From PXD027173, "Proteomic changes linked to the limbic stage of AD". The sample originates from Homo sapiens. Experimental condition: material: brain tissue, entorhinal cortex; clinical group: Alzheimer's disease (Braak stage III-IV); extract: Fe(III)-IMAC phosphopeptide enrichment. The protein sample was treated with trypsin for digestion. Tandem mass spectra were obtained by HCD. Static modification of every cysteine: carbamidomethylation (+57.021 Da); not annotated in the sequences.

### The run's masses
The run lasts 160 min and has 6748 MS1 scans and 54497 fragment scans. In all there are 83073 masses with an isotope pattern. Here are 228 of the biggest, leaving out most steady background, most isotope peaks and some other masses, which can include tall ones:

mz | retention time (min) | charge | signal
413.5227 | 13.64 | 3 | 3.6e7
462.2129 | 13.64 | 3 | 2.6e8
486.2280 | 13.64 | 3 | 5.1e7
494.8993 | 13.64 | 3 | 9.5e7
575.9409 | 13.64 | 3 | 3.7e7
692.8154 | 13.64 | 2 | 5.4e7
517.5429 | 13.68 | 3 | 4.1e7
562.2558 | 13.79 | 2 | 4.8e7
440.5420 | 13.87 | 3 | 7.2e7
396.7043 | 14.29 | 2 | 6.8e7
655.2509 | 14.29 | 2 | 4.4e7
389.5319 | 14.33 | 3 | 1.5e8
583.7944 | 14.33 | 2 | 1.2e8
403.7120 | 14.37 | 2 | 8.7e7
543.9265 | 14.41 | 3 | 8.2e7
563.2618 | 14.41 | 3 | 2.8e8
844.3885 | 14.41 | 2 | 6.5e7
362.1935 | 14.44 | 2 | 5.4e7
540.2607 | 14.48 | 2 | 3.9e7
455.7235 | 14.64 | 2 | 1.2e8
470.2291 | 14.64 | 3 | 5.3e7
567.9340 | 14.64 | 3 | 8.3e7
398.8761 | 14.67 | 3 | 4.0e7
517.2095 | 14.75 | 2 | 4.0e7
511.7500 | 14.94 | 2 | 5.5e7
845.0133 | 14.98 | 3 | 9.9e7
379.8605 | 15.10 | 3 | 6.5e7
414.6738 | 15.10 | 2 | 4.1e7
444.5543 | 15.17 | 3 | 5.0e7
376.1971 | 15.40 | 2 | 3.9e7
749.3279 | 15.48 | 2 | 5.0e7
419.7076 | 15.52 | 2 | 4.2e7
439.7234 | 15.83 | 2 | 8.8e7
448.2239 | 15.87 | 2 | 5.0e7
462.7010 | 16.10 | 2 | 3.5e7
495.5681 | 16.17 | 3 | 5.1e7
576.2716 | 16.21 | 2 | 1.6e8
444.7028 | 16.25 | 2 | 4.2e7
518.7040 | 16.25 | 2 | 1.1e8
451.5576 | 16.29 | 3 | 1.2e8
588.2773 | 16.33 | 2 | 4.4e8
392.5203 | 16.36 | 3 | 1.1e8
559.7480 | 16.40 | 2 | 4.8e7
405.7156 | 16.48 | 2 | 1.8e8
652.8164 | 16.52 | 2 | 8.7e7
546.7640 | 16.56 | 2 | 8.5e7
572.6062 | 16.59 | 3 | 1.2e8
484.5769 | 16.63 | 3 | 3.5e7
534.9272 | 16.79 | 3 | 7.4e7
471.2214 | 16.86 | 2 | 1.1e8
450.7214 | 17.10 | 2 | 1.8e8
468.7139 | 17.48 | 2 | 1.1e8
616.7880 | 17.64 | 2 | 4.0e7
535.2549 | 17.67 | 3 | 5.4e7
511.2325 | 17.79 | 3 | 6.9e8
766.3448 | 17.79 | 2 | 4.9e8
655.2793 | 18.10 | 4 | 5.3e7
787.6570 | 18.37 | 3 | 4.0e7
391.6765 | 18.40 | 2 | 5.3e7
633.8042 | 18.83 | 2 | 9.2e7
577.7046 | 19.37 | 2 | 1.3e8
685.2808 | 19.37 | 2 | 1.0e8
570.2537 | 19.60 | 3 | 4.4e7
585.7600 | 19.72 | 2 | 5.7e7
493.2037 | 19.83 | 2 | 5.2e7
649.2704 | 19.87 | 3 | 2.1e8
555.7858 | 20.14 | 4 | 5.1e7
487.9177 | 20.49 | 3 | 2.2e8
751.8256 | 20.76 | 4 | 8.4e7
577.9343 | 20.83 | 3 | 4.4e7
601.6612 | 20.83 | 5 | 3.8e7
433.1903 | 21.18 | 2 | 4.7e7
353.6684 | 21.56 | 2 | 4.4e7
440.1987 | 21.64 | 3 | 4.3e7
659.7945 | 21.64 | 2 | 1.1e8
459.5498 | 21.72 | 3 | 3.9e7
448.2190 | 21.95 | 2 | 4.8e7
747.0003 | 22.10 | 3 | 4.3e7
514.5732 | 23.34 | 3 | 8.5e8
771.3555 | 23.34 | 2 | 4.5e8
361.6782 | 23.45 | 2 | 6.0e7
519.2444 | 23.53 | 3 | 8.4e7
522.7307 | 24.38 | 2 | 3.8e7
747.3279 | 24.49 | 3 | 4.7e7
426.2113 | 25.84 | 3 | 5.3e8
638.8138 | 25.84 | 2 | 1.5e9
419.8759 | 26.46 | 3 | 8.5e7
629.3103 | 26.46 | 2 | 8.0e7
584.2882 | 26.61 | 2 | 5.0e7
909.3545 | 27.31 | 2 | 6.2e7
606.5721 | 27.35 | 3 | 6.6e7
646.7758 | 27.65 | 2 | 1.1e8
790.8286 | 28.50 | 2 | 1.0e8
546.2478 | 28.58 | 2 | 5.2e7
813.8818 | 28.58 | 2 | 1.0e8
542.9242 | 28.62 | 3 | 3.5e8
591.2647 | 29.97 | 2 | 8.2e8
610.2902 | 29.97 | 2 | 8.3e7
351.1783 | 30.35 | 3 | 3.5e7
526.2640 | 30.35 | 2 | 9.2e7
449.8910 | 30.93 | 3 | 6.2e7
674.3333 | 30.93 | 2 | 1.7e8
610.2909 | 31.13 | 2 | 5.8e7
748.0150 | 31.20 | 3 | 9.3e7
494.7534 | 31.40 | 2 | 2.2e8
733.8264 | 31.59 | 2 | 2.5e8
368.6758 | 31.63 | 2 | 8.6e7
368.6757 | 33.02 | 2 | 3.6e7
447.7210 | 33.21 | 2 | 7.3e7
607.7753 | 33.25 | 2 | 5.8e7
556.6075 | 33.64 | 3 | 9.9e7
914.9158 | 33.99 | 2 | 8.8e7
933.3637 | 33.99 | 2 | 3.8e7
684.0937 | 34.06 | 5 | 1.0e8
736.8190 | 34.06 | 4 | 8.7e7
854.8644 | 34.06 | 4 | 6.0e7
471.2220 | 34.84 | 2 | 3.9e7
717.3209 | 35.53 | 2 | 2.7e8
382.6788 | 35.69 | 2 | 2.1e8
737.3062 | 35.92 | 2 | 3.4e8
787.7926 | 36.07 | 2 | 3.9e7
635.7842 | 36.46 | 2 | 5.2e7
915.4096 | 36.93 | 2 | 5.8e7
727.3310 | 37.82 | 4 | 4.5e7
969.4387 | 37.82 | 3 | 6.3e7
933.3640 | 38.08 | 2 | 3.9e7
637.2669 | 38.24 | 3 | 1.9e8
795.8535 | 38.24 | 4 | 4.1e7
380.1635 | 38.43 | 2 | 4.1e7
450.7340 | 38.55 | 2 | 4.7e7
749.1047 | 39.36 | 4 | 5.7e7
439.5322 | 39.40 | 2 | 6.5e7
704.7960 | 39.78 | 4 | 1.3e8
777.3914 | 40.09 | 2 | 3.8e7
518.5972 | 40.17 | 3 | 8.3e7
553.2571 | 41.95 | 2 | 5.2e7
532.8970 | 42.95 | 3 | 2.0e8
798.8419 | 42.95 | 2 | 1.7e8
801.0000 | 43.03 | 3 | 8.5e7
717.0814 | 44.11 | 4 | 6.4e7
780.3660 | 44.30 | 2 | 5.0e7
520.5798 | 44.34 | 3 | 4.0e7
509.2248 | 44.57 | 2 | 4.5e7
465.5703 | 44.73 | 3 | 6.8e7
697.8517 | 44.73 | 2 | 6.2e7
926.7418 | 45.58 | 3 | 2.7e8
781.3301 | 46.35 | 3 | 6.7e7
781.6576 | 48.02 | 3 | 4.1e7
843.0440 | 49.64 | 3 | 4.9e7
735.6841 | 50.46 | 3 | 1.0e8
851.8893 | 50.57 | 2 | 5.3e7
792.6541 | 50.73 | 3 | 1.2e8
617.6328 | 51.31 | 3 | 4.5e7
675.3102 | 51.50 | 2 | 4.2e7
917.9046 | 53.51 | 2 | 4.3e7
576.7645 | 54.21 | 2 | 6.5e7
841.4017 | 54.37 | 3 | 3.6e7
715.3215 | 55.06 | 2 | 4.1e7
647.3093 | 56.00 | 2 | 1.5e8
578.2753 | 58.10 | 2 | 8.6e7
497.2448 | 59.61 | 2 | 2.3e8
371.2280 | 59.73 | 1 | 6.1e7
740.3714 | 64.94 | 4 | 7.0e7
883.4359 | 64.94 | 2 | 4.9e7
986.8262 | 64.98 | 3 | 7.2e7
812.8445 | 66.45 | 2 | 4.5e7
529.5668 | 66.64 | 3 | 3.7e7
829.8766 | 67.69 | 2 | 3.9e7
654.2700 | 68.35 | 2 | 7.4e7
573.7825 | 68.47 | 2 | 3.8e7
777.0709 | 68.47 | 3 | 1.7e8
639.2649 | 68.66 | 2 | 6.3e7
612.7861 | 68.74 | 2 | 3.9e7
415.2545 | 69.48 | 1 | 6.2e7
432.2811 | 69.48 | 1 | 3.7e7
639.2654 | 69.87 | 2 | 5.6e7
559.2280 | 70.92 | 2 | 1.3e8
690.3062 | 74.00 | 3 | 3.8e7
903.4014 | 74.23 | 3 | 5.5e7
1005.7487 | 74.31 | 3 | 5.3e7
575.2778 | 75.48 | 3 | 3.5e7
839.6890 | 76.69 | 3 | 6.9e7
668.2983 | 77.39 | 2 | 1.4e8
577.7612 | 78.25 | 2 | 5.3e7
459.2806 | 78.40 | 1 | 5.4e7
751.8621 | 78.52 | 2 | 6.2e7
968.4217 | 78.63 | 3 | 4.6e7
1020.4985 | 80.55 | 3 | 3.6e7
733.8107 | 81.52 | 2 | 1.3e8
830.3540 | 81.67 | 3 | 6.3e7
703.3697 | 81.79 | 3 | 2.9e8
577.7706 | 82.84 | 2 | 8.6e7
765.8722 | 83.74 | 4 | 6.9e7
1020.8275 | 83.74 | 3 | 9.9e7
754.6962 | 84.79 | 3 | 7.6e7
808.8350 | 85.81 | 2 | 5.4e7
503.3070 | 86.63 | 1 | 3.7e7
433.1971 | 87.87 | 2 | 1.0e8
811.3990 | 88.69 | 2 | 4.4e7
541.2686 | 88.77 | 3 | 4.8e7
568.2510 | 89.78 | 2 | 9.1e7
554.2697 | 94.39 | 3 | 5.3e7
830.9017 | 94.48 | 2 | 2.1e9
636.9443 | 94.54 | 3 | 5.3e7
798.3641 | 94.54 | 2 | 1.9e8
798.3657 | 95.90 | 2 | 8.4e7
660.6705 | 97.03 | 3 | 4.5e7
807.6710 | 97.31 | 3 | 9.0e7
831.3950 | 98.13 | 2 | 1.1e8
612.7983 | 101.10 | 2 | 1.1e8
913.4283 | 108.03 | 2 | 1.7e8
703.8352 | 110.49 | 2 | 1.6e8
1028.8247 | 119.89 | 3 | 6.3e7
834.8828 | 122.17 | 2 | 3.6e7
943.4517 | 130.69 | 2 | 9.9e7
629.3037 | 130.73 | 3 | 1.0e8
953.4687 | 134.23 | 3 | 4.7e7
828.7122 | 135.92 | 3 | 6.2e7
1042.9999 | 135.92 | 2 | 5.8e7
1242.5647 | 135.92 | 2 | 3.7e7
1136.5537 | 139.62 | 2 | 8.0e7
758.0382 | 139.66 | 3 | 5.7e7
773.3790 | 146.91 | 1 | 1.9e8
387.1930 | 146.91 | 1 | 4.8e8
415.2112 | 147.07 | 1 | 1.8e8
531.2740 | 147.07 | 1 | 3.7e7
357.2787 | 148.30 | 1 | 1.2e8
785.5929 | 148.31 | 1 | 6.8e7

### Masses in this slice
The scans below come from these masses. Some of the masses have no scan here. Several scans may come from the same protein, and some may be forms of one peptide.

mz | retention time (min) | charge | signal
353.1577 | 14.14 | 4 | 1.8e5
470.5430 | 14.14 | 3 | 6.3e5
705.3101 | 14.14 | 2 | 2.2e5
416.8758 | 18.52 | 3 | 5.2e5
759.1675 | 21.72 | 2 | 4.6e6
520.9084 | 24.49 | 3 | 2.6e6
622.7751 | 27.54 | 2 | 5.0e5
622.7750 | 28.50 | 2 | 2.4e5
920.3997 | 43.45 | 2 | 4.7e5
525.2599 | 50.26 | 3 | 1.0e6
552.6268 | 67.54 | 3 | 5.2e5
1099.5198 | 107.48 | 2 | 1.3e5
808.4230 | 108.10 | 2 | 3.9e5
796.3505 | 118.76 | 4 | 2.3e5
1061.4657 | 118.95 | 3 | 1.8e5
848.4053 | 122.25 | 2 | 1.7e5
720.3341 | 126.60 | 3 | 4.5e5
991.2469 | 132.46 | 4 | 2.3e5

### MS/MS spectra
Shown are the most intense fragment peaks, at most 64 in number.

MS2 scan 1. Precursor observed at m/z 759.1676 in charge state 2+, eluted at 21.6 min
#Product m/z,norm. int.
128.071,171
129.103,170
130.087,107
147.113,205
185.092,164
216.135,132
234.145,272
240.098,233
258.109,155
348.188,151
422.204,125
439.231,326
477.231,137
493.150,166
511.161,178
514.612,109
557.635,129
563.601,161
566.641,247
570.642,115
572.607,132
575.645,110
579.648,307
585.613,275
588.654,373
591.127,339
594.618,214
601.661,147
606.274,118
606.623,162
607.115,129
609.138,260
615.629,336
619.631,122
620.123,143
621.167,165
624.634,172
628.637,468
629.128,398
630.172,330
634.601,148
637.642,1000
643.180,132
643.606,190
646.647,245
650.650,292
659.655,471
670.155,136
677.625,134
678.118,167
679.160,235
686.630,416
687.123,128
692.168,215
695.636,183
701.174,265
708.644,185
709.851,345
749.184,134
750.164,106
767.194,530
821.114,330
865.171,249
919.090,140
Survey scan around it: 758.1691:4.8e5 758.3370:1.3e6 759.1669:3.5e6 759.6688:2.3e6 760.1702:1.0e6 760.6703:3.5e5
Peak annotations: none made
Match: none found

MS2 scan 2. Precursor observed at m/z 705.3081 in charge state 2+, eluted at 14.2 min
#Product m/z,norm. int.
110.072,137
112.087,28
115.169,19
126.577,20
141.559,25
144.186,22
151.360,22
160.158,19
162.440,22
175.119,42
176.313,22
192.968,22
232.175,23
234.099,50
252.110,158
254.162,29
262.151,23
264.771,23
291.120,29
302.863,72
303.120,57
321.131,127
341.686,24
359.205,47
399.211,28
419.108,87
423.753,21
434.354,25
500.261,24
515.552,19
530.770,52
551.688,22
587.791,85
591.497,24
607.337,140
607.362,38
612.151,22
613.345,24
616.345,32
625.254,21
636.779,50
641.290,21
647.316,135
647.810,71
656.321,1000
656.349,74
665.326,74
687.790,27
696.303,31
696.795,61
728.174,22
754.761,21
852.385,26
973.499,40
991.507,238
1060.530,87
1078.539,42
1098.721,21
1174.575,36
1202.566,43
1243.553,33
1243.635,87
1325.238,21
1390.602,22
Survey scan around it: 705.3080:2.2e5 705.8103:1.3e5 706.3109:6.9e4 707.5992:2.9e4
Peak annotations: {"175.119": "y1 +R", "262.151": "y2 +S", "399.211": "y3 +H", "500.261": "y4 +T", "613.345": "y5 +L", "991.507": "y9", "636.779": "y11²⁺ +NS[+79.9663]", "252.110": "b2 +HN", "419.108": "b3 +S[+79.9663]", "973.499": "y9-H2O", "1060.530": "y10-H3PO4", "530.770": "y10-H3PO4²⁺", "1174.575": "y11-H3PO4", "587.791": "y11-H3PO4²⁺", "234.099": "b2-H2O", "321.131": "b3-H3PO4", "656.321": "prec-H3PO4²⁺", "696.303": "prec-H2O²⁺", "696.795": "prec-NH3²⁺", "110.072": "immonium H", "112.087": "immonium R-NH3"}
Match: HNS[+79.9663]PSGHLTHSR (prob. 0.99)

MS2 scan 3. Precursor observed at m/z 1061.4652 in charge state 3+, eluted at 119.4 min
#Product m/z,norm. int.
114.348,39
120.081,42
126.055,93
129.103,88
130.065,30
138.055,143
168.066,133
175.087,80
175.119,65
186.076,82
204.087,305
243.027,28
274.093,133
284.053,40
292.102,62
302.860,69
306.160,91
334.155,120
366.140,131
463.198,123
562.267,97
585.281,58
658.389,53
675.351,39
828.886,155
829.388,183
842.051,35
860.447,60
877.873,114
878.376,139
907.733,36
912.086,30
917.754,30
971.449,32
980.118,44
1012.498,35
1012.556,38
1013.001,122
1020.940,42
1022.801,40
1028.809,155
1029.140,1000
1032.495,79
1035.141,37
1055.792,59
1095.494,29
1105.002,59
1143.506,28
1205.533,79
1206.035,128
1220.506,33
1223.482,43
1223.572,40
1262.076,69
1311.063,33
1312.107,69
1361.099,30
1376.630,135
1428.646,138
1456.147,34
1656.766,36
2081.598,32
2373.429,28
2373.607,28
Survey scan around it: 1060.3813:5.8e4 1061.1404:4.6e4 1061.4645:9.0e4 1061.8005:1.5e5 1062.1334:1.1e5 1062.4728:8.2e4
Peak annotations: {"175.119": "y1 +R", "658.389": "y5", "860.447": "y7 +SD", "1032.495": "y9 +GD", "585.281": "y10²⁺ +H", "877.873": "y15²⁺", "1311.063": "y23²⁺", "334.155": "b2 +FW", "463.198": "b3 +E", "562.267": "b4 +V", "675.351": "b5 +I", "1143.506": "b9", "1428.646": "b12 +GID", "1656.766": "y15-H3PO4", "828.886": "y15-H3PO4²⁺", "971.449": "y18-H3PO4²⁺", "1205.533": "y22-H3PO4²⁺", "1262.076": "y23-H3PO4²⁺", "306.160": "a2", "1028.809": "prec-H3PO4³⁺", "1055.792": "prec-NH3³⁺", "120.081": "immonium F", "829.388": "y15-H3PO4²⁺ 13C", "878.376": "y15²⁺ 13C", "1206.035": "y22-H3PO4²⁺ 13C"}
Match: FWEVISDEHGIDPTGS[+79.9663]YHGDSDLQLER (prob. 0.65); else FWEVISDEHGIDPT[+79.9663]GSYHGDSDLQLER (prob. 0.25)

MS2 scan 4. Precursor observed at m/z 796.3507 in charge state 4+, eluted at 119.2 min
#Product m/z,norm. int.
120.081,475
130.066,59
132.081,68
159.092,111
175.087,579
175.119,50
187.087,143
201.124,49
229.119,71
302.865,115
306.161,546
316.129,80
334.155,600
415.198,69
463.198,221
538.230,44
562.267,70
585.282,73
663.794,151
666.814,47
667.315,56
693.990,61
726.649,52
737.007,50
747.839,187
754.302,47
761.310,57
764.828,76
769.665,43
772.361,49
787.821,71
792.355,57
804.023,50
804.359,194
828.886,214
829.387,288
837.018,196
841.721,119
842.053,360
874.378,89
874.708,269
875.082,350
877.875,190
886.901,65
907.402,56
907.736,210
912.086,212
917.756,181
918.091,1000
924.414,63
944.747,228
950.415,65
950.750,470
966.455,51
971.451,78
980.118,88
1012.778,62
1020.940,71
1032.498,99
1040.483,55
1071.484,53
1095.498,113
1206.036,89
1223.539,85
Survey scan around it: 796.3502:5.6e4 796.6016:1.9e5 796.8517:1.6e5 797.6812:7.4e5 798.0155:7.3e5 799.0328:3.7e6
Peak annotations: {"175.119": "y1 +R", "1032.498": "y9", "585.282": "y10²⁺ +H", "666.814": "y11²⁺ +Y", "877.875": "y15²⁺", "874.378": "y23³⁺", "907.402": "y24³⁺ +V", "950.415": "y25³⁺ +E", "334.155": "b2 +FW", "463.198": "b3 +E", "562.267": "b4 +V", "828.886": "y15-H3PO4²⁺", "971.451": "y18-H3PO4²⁺", "306.161": "a2", "415.198": "internal-WEV", "120.081": "immonium F", "159.092": "immonium W", "667.315": "y11²⁺ 13C", "829.387": "y15-H3PO4²⁺ 13C", "874.708": "y23³⁺ 13C"}
Match: FWEVISDEHGIDPTGS[+79.9663]YHGDSDLQLER (prob. 0.45); else FWEVISDEHGIDPT[+79.9663]GSYHGDSDLQLER (prob. 0.40)

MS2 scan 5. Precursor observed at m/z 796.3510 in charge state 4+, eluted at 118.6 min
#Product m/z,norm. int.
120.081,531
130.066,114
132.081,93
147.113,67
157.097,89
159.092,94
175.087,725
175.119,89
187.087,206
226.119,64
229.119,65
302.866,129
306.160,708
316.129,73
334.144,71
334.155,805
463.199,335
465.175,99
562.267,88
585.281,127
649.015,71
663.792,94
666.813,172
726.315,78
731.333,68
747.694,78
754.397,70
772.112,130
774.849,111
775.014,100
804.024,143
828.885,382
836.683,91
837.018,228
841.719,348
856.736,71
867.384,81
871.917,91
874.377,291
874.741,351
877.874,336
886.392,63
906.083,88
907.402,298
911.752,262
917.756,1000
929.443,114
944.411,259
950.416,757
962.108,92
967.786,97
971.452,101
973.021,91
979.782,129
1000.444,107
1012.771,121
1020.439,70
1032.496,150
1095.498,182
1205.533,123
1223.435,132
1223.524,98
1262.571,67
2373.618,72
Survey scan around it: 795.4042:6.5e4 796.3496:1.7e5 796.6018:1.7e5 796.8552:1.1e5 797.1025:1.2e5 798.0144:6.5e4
Peak annotations: {"175.119": "y1 +R", "1032.496": "y9", "585.281": "y10²⁺ +H", "666.813": "y11²⁺ +Y", "877.874": "y15²⁺", "1020.439": "y18²⁺ +GID", "726.315": "y19³⁺ +H", "836.683": "y22³⁺ +SDE", "874.377": "y23³⁺ +I", "907.402": "y24³⁺ +V", "950.416": "y25³⁺ +E", "334.155": "b2 +FW", "463.199": "b3 +E", "562.267": "b4 +V", "828.885": "y15-H3PO4²⁺", "886.392": "y16-H3PO4²⁺", "971.452": "y18-H3PO4²⁺", "1205.533": "y22-H3PO4²⁺", "306.160": "a2", "229.119": "internal-EV", "316.129": "internal-WE", "120.081": "immonium F", "159.092": "immonium W", "837.018": "y22³⁺ 13C"}
Match: FWEVISDEHGIDPT[+79.9663]GSYHGDSDLQLER (prob. 0.50); else FWEVISDEHGIDPTGS[+79.9663]YHGDSDLQLER (prob. 0.40)

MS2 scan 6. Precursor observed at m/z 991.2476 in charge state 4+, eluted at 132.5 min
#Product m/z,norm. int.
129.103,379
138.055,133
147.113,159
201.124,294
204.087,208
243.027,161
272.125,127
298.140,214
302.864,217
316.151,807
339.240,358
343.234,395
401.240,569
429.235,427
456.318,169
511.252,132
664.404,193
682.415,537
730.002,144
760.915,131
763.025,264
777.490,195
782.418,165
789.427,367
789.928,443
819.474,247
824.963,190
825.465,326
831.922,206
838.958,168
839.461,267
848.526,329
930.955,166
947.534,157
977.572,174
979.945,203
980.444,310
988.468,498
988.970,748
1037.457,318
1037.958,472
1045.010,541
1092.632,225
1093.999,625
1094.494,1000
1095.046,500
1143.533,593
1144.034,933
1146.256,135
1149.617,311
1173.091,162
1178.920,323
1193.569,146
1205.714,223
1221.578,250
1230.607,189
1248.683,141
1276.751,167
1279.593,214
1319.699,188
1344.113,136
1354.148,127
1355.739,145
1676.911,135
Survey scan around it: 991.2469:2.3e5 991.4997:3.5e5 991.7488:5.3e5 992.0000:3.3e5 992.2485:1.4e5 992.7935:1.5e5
Peak annotations: {"147.113": "y1 +K", "343.234": "y3 +PV", "456.318": "y4 +L", "682.415": "y6 +PE", "819.474": "y7 +H", "947.534": "y8 +Q", "1319.699": "y12", "831.922": "y15²⁺ +DEV", "979.945": "y17²⁺ +S[+79.9663]E", "1037.457": "y18²⁺ +D", "1093.999": "y19²⁺ +L", "1143.533": "y20²⁺ +V", "1221.578": "y22²⁺ +GV", "201.124": "b2 +LS", "316.151": "b3 +D", "429.235": "b4 +I", "1092.632": "b10", "1205.714": "b11 +L", "1276.751": "b12 +A", "760.915": "b14²⁺ +ED", "789.427": "b15²⁺ +G", "1676.911": "b16 +V", "838.958": "b16²⁺", "129.103": "y1-H2O", "664.404": "y6-H2O", "930.955": "y17-H3PO4²⁺", "988.468": "y18-H3PO4²⁺", "1045.010": "y19-H3PO4²⁺", "298.140": "b3-H2O", "401.240": "a4", "272.125": "internal-DGV", "339.240": "internal-PLK", "789.928": "b15²⁺ 13C", "839.461": "b16²⁺ 13C", "980.444": "y17²⁺ 13C", "988.970": "y18-H3PO4²⁺ 13C", "1037.958": "y18²⁺ 13C", "1094.494": "y19²⁺ 13C", "1144.034": "y20²⁺ 13C"}
Match: LSDIPLKPEVLAEDGVVLDS[+79.9663]EDEVDSAVQHPELPVK (prob. 0.98)

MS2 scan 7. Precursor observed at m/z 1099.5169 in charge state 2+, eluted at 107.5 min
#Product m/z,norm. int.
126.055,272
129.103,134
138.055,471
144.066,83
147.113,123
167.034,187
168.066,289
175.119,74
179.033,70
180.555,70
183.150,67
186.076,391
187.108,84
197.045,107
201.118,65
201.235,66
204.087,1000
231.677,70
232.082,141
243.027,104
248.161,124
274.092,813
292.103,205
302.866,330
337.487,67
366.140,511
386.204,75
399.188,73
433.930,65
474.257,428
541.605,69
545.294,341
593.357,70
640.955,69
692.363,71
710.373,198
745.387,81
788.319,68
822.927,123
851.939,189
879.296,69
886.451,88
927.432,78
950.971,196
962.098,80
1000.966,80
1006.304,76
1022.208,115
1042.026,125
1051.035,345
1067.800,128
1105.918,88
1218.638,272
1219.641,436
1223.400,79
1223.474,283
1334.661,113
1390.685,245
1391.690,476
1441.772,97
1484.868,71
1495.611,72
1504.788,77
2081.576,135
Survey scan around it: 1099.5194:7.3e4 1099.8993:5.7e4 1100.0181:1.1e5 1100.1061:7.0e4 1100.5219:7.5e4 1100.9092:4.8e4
Peak annotations: {"147.113": "y1 +K", "248.161": "y2 +T", "474.257": "y4 +PE", "545.294": "y5 +A", "1218.638": "y11", "1390.685": "y13 +GD", "129.103": "y1-H2O", "950.971": "y18-NH3²⁺", "399.188": "b4-H3PO4", "710.373": "b7-H3PO4"}
Match: S[+79.9663]LESPTLGDPSYVQVAPETK (prob. 0.45); else SLES[+79.9663]PTLGDPSYVQVAPETK (prob. 0.40)

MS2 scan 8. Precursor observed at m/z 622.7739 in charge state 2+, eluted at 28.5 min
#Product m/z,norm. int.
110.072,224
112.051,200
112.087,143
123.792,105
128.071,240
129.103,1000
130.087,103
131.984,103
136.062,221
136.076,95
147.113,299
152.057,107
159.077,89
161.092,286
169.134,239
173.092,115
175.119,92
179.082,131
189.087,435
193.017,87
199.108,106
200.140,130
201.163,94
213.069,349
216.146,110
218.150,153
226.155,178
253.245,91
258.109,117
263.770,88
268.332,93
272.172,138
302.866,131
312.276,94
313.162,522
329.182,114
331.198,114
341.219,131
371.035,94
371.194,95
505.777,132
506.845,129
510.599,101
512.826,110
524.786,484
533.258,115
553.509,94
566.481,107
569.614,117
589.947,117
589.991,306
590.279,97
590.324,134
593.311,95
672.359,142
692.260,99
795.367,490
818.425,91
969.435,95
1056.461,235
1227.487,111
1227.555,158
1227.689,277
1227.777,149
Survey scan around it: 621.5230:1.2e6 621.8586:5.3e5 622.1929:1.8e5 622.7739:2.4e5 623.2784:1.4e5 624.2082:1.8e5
Peak annotations: {"147.113": "y1 +K", "331.198": "y3 +PS", "795.367": "y7", "969.435": "y9 +SS", "1056.461": "y10 +S", "189.087": "b2 +TS", "129.103": "y1-H2O", "130.087": "y1-NH3", "258.109": "b3-H2O", "161.092": "a2"}
Match: TSSSSPLSS[+79.9663]PSK (prob. 0.70); else TSSSSPLS[+79.9663]SPSK (prob. 0.15)

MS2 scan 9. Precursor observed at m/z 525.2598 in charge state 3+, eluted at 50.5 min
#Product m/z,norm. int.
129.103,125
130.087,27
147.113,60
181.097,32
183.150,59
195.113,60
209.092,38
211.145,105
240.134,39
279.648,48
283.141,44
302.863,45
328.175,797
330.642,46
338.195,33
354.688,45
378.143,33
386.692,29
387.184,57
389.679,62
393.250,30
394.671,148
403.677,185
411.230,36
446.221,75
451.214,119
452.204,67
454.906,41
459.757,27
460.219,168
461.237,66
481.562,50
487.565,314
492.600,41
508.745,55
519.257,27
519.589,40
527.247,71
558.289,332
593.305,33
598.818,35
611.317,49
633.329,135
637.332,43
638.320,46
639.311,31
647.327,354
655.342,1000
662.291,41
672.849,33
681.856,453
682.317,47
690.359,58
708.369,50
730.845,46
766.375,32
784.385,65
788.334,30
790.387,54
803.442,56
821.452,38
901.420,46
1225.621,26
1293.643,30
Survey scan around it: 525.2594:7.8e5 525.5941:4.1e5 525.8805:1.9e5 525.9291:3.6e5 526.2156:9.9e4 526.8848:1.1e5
Peak annotations: {"147.113": "y1 +K", "461.237": "y4 +GQE", "558.289": "y5 +P", "279.648": "y5²⁺", "655.342": "y6 +P", "328.175": "y6²⁺", "784.385": "y7 +E", "598.818": "y11²⁺", "682.317": "y12²⁺ +S[+79.9663]", "730.845": "y13²⁺ +P", "487.565": "y13³⁺", "211.145": "b2 +LP", "378.143": "b3 +S[+79.9663]", "662.291": "b6 +LGN", "790.387": "b7 +K", "460.219": "b8²⁺ +E", "508.745": "b9²⁺ +P", "129.103": "y1-H2O", "130.087": "y1-NH3", "387.184": "y3-NH3", "637.332": "y6-H2O", "638.320": "y6-NH3", "766.375": "y7-H2O", "633.329": "y12-H3PO4²⁺", "681.856": "y13-H3PO4²⁺", "393.250": "b4-H3PO4", "386.692": "b7-H2O²⁺", "821.452": "b8-H3PO4", "901.420": "b8-H2O", "411.230": "b8-H3PO4²⁺", "451.214": "b8-H2O²⁺", "459.757": "b9-H3PO4²⁺", "183.150": "a2", "492.600": "prec-H3PO4³⁺", "519.257": "prec-H2O³⁺", "519.589": "prec-NH3³⁺", "195.113": "internal-PP", "283.141": "internal-PGQ"}
Match: LPS[+79.9663]LGNKEPPGQEK (prob. 0.99)

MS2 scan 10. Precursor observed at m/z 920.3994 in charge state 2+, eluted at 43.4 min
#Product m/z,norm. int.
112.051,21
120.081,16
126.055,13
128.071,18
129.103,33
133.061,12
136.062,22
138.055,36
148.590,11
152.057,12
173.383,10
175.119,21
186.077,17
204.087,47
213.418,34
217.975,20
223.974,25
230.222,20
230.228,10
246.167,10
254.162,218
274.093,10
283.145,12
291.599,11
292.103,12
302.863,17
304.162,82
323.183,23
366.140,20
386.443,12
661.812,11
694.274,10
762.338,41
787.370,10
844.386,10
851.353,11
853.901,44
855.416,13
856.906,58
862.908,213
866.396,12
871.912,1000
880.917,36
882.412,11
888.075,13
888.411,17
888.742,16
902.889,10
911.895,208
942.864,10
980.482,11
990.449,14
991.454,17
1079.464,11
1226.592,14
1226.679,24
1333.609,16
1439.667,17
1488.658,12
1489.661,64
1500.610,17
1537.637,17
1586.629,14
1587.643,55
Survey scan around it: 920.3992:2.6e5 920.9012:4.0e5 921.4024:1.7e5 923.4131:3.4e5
Peak annotations: {"175.119": "y1 +R", "304.162": "y2 +E", "762.338": "y6", "990.449": "y8 +LD", "1586.629": "y13", "254.162": "b2 +RP", "1488.658": "y13-H3PO4", "323.183": "b3-H3PO4", "980.482": "b9-H3PO4", "991.454": "y8 13C"}
Match: RPS[+79.9663]SLNDLDQSQDER (prob. 0.65); else RPSS[+79.9663]LNDLDQSQDER (prob. 0.20)

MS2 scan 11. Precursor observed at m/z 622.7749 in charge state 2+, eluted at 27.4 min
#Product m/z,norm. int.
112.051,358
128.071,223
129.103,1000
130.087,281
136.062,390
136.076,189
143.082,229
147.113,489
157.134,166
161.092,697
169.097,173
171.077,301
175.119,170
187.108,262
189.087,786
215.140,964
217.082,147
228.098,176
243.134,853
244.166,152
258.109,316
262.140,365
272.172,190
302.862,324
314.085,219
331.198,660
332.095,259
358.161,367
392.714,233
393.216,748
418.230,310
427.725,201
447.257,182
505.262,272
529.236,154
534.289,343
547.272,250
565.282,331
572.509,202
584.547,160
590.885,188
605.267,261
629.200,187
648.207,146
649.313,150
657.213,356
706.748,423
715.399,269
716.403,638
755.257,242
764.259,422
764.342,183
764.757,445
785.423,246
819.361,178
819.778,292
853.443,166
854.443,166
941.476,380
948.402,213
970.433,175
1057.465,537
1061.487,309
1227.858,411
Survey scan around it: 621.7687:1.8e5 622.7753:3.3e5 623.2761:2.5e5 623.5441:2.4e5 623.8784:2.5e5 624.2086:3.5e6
Peak annotations: {"147.113": "y1 +K", "331.198": "y3 +PS", "418.230": "y4 +S", "505.262": "y5 +S", "715.399": "y7 +PL", "189.087": "b2 +TS", "129.103": "y1-H2O", "130.087": "y1-NH3", "392.714": "y8-H3PO4²⁺", "171.077": "b2-H2O", "258.109": "b3-H2O", "161.092": "a2"}
Match: TSSSS[+79.9663]PLSSPSK (prob. 0.85); else TSS[+79.9663]SSPLSSPSK (prob. 0.05); else TSSS[+79.9663]SPLSSPSK (prob. 0.05)

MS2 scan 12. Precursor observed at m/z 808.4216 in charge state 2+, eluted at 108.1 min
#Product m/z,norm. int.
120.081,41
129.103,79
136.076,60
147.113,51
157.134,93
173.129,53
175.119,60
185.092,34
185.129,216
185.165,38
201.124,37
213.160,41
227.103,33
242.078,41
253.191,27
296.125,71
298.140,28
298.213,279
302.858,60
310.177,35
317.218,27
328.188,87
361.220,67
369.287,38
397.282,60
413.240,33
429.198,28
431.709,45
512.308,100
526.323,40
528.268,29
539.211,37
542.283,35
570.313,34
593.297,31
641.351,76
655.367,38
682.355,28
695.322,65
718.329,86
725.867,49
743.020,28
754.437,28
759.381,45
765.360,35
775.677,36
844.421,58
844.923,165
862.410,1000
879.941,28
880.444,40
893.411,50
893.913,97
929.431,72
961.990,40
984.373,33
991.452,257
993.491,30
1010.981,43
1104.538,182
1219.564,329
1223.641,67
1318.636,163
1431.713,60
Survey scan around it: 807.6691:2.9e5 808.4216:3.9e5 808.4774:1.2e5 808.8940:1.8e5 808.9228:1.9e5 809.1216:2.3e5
Peak annotations: {"175.119": "y1 +R", "361.220": "y3 +SV", "765.360": "y7", "862.410": "y8 +P", "431.709": "y8²⁺", "991.452": "y9 +E", "1104.538": "y10 +L", "1219.564": "y11 +D", "1318.636": "y12 +V", "1431.713": "y13 +L", "185.129": "b2 +AI", "298.213": "b3 +L", "397.282": "b4 +V", "512.308": "b5 +D", "754.437": "b7 +LE", "157.134": "a2", "369.287": "a4", "185.165": "internal-LV-CO", "213.160": "internal-LV", "227.103": "internal-EP", "328.188": "internal-LVD"}
Match: AILVDLEPGTMDSVR (prob. 0.99)

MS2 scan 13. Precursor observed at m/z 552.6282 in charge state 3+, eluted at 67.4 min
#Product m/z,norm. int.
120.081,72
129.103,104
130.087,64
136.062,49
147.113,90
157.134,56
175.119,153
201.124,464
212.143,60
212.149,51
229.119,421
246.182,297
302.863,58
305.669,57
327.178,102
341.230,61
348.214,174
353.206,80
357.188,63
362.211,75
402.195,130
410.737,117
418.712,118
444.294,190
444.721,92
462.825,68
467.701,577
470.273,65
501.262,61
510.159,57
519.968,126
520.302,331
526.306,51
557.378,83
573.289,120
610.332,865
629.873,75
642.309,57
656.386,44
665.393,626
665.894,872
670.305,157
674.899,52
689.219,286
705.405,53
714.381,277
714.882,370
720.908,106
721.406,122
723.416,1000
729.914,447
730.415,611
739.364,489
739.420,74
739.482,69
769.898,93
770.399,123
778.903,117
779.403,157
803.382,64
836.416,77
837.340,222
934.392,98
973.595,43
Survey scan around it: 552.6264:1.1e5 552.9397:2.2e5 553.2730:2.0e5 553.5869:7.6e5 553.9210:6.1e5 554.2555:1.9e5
Peak annotations: {"175.119": "y1 +R", "444.294": "y4 +GVI", "557.378": "y5 +I", "714.381": "y12²⁺", "778.903": "y13²⁺ +E", "229.119": "b2 +VE", "739.482": "y7-H3PO4", "973.595": "y9-H3PO4", "629.873": "y11-H3PO4²⁺", "665.393": "y12-H3PO4²⁺", "729.914": "y13-H3PO4²⁺", "769.898": "y13-H2O²⁺", "444.721": "b8-H3PO4²⁺", "501.262": "b9-H3PO4²⁺", "201.124": "a2", "519.968": "prec-H3PO4³⁺", "357.188": "internal-AER", "665.894": "y12-H3PO4²⁺ 13C", "714.882": "y12²⁺ 13C", "730.415": "y13-H3PO4²⁺ 13C", "770.399": "y13-H2O²⁺ 13C", "779.403": "y13²⁺ 13C"}
Match: VEAERPHS[+79.9663]LIGVIR (prob. 0.99)

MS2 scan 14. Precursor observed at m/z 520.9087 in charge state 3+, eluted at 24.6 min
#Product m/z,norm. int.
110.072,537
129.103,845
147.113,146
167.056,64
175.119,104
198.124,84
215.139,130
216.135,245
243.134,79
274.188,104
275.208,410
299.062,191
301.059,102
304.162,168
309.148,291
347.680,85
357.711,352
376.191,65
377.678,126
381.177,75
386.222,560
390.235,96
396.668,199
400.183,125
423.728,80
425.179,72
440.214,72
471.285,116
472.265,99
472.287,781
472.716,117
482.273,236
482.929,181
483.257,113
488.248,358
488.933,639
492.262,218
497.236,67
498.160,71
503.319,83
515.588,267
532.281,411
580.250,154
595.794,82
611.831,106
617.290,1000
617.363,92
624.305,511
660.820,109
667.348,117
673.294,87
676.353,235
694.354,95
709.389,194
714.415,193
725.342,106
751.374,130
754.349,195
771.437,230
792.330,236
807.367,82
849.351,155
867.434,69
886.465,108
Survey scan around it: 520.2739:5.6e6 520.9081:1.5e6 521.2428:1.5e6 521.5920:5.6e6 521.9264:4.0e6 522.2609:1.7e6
Peak annotations: {"175.119": "y1 +R", "304.162": "y2 +E", "617.290": "y5 +PSE", "309.148": "y5²⁺", "754.349": "y6 +H", "377.678": "y6²⁺", "867.434": "y7 +L", "532.281": "y9²⁺ +PV", "673.294": "y11²⁺ +S[+79.9663]D", "216.135": "b2 +SK", "498.160": "b4 +S[+79.9663]D", "807.367": "b7 +PVL", "472.716": "b8²⁺ +H", "624.305": "y11-H3PO4²⁺", "198.124": "b2-H2O", "400.183": "b4-H3PO4", "497.236": "b5-H3PO4", "709.389": "b7-H3PO4", "423.728": "b8-H3PO4²⁺", "488.248": "prec-H3PO4³⁺", "110.072": "immonium H"}
Match: SKS[+79.9663]DPVLHPSEER (prob. 0.99)

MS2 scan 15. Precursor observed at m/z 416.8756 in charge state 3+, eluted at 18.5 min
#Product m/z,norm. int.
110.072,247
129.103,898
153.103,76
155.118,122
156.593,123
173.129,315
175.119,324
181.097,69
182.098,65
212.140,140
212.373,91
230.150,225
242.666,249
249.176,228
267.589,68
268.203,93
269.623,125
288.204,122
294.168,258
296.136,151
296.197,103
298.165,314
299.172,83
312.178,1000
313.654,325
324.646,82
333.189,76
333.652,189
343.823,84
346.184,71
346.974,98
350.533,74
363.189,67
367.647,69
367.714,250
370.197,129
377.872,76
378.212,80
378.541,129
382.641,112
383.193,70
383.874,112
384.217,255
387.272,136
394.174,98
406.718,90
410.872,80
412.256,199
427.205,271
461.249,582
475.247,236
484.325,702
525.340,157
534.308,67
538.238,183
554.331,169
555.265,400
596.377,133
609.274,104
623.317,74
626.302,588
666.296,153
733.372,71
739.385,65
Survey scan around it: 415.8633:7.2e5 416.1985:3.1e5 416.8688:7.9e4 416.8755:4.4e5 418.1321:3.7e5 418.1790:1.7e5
Peak annotations: {"175.119": "y1 +R", "312.178": "y2 +H", "156.593": "y2²⁺", "427.205": "y3 +D", "555.265": "y4 +Q", "626.302": "y5 +A", "313.654": "y5²⁺", "739.385": "y6 +I", "370.197": "y6²⁺", "383.193": "y9³⁺ +KS[+79.9663]L", "230.150": "b2 +TK", "623.317": "b5 +S[+79.9663]LI", "294.168": "y2-H2O", "538.238": "y4-NH3", "269.623": "y4-NH3²⁺", "609.274": "y5-NH3", "461.249": "y8-H3PO4²⁺", "212.140": "b2-H2O", "299.172": "b3-H3PO4", "412.256": "b4-H3PO4", "525.340": "b5-H3PO4", "596.377": "b6-H3PO4", "384.217": "prec-H3PO4³⁺", "410.872": "prec-H2O³⁺", "394.174": "internal-S[+79.9663]LI", "110.072": "immonium H"}
Match: TKS[+79.9663]LIAQDHR (prob. 0.95)

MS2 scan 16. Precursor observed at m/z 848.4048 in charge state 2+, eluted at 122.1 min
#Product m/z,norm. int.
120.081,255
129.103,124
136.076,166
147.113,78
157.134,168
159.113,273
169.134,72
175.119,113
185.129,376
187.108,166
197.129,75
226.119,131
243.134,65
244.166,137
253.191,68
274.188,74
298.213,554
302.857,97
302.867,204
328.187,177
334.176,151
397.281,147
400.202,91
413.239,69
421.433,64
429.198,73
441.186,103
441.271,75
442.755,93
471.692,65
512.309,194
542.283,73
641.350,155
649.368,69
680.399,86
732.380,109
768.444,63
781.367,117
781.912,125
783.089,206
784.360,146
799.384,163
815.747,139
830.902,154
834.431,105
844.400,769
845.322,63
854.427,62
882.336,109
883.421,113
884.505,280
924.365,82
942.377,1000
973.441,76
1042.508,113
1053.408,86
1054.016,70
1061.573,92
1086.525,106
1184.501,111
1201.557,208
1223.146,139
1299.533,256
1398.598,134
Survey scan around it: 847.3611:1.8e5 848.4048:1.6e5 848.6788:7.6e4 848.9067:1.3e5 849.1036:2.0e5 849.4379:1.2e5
Relative to scan 12, the neutral mass is about 79.97 Da heavier. Shared peaks include that scan's b2, b3, b4, b5 and y1. Moved by the same mass, divided by the ion's charge: scan 12's y3 to 441.186, y7 to 845.322, y8 to 942.377, y8²⁺ to 471.692, y10 to 1184.501.
Peak annotations: {"175.119": "y1 +R", "274.188": "y2 +V", "441.186": "y3 +S[+79.9663]", "845.322": "y7", "942.377": "y8 +P", "471.692": "y8²⁺", "1184.501": "y10 +LE", "1299.533": "y11 +D", "1398.598": "y12 +V", "185.129": "b2 +AI", "298.213": "b3 +L", "397.281": "b4 +V", "512.309": "b5 +D", "844.400": "y8-H3PO4", "924.365": "y8-H2O", "973.441": "y9-H3PO4", "1053.408": "y9-H2O", "1086.525": "y10-H3PO4", "1201.557": "y11-H3PO4", "157.134": "a2", "243.134": "internal-LE", "328.187": "internal-LVD", "441.271": "internal-ILVD"}
Match: AILVDLEPGTMDS[+79.9663]VR (prob. 0.95)

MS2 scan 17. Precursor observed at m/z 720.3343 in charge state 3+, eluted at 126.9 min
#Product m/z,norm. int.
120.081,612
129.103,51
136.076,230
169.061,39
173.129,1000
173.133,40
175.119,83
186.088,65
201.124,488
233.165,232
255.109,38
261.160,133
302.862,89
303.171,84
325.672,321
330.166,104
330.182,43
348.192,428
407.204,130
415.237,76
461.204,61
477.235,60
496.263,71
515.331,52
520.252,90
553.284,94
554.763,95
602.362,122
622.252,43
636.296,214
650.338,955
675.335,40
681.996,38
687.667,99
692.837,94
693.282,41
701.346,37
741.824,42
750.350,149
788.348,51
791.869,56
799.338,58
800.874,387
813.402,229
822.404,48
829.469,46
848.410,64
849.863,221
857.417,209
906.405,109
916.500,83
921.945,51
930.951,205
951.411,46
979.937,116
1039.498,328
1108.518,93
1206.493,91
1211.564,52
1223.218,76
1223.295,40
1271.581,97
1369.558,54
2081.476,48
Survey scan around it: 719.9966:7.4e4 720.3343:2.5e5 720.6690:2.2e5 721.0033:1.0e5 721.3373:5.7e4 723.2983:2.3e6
Peak annotations: {"175.119": "y1 +R", "496.263": "y4 +PSH", "553.284": "y5 +G", "650.338": "y6 +P", "325.672": "y6²⁺", "813.402": "y7 +Y", "407.204": "y7²⁺", "1039.498": "y9 +PE", "520.252": "y9²⁺", "1206.493": "y10 +S[+79.9663]", "1369.558": "y11 +Y", "741.824": "y12²⁺ +L", "799.338": "y13²⁺ +D", "849.863": "y14²⁺ +T", "906.405": "y15²⁺ +L", "979.937": "y16²⁺ +F", "201.124": "b2 +SL", "348.192": "b3 +F", "1108.518": "y10-H3PO4", "554.763": "y10-H3PO4²⁺", "1271.581": "y11-H3PO4", "636.296": "y11-H3PO4²⁺", "692.837": "y12-H3PO4²⁺", "750.350": "y13-H3PO4²⁺", "800.874": "y14-H3PO4²⁺", "857.417": "y15-H3PO4²⁺", "930.951": "y16-H3PO4²⁺", "330.182": "b3-H2O", "173.129": "a2", "233.165": "internal-LF-CO", "261.160": "internal-LF", "330.166": "internal-LTD", "477.235": "internal-FLTD", "120.081": "immonium F", "136.076": "immonium Y"}
Match: SLFLTDLYS[+79.9663]PEYPGPSHR (prob. 0.99)

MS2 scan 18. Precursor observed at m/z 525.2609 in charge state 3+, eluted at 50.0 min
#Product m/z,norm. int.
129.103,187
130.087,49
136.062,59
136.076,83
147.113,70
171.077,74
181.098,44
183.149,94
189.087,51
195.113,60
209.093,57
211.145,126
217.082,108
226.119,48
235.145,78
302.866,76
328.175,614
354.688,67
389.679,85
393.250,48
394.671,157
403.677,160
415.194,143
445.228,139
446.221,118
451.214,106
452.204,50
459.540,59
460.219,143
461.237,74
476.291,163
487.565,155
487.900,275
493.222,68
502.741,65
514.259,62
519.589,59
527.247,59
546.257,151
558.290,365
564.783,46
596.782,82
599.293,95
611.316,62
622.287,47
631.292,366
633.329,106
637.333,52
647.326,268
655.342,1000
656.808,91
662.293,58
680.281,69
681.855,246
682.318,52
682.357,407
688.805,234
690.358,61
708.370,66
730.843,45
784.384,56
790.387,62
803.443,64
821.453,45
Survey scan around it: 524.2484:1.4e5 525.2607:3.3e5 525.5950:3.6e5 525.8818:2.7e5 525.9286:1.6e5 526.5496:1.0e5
Same precursor as scan 9. Recurring here: that scan's y4, y5, y6, y6²⁺, y7, y12²⁺, y13²⁺ and y13³⁺.
Peak annotations: {"147.113": "y1 +K", "461.237": "y4 +GQE", "558.290": "y5 +P", "655.342": "y6 +P", "328.175": "y6²⁺", "784.384": "y7 +E", "682.318": "y12²⁺", "730.843": "y13²⁺ +P", "487.565": "y13³⁺", "211.145": "b2 +LP", "662.293": "b6", "790.387": "b7 +K", "460.219": "b8²⁺ +E", "129.103": "y1-H2O", "130.087": "y1-NH3", "637.333": "y6-H2O", "633.329": "y12-H3PO4²⁺", "681.855": "y13-H3PO4²⁺", "393.250": "b4-H3PO4", "821.453": "b8-H3PO4", "451.214": "b8-H2O²⁺", "183.149": "a2", "519.589": "prec-NH3³⁺", "195.113": "internal-PP", "682.357": "y13-H3PO4²⁺ 13C"}
Match: LPS[+79.9663]LGNKEPPGQEK (prob. 0.99)

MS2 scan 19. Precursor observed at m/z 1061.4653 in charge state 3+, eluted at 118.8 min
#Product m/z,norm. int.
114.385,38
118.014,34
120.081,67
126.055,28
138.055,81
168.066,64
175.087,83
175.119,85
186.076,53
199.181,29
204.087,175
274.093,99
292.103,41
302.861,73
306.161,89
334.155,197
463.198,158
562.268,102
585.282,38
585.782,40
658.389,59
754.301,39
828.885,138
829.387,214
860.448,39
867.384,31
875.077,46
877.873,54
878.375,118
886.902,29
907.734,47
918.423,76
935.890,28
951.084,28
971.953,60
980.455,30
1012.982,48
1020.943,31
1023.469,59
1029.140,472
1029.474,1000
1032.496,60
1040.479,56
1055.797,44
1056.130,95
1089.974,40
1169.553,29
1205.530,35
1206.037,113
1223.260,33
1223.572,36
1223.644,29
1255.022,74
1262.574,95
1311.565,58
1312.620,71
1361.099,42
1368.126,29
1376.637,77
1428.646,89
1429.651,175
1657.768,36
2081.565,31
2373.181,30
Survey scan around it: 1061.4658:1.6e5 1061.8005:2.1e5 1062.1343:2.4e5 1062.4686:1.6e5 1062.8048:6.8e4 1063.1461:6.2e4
Peak annotations: {"175.119": "y1 +R", "658.389": "y5", "860.448": "y7 +SD", "1032.496": "y9 +GD", "1169.553": "y10 +H", "585.282": "y10²⁺", "877.873": "y15²⁺", "334.155": "b2 +FW", "463.198": "b3 +E", "562.268": "b4 +V", "1428.646": "b12", "828.885": "y15-H3PO4²⁺", "1205.530": "y22-H3PO4²⁺", "306.161": "a2", "1055.797": "prec-NH3³⁺", "120.081": "immonium F", "585.782": "y10²⁺ 13C", "829.387": "y15-H3PO4²⁺ 13C", "1056.130": "prec-NH3³⁺ 13C"}
Match: FWEVISDEHGIDPTGS[+79.9663]YHGDSDLQLER (prob. 0.60); else FWEVISDEHGIDPT[+79.9663]GSYHGDSDLQLER (prob. 0.30)

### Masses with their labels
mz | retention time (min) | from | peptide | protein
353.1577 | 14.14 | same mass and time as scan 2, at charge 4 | HNS[+79.9663]PSGHLTHSR | TEX2
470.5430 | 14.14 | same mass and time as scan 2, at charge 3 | HNS[+79.9663]PSGHLTHSR | TEX2
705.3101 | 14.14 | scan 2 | HNS[+79.9663]PSGHLTHSR | TEX2
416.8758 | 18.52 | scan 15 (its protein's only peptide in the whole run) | TKS[+79.9663]LIAQDHR | ARHGEF10 (rests on one peptide)
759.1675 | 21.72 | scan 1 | unknown | -
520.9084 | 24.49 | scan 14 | SKS[+79.9663]DPVLHPSEER | ENTREP1
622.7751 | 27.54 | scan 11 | TSSSS[+79.9663]PLSSPSK (site uncertain) | TEX2
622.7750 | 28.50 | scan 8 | TSSSSPLSS[+79.9663]PSK (site uncertain) | TEX2
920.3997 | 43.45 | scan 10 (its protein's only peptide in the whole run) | RPS[+79.9663]SLNDLDQSQDER (site uncertain) | JAKMIP3 (rests on one peptide)
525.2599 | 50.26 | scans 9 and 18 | LPS[+79.9663]LGNKEPPGQEK | SLC7A11
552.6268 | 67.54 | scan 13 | VEAERPHS[+79.9663]LIGVIR | ENTREP1
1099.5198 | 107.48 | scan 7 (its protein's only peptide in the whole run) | S[+79.9663]LESPTLGDPSYVQVAPETK (site uncertain) | FRMPD3 (rests on one peptide)
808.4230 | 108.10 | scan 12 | AILVDLEPGTMDSVR | TUBB2A (or a close relative)
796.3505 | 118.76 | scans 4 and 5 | FWEVISDEHGIDPT[+79.9663]GSYHGDSDLQLER (site uncertain) | TUBB2A (or a close relative)
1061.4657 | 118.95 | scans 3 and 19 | FWEVISDEHGIDPTGS[+79.9663]YHGDSDLQLER (site uncertain) | TUBB2A (or a close relative)
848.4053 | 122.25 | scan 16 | AILVDLEPGTMDS[+79.9663]VR | TUBB2A (or a close relative)
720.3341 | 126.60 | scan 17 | SLFLTDLYS[+79.9663]PEYPGPSHR | SEPTIN7
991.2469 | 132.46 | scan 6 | LSDIPLKPEVLAEDGVVLDS[+79.9663]EDEVDSAVQHPELPVK | TEX2

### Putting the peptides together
- Scans 2, 6, 8 and 11: 3 peptides of Testis-expressed protein 2 (TEX2, Q8IWB9). These scans cover residues 158-169, 439-474 and 734-745 of its 1127 residues.
- Scans 3, 4, 5, 12, 16 and 19: 2 peptides of Tubulin beta-2A chain (TUBB2A, Q13885). These scans cover residues 20-46 and 63-77 of its 445 residues. Each could also come from a close relative.
- Scans 13 and 14: 2 peptides of Endosomal transmembrane epsin interactor 1 (ENTREP1, Q15884). These scans cover residues 273-285 and 433-446 of its 450 residues.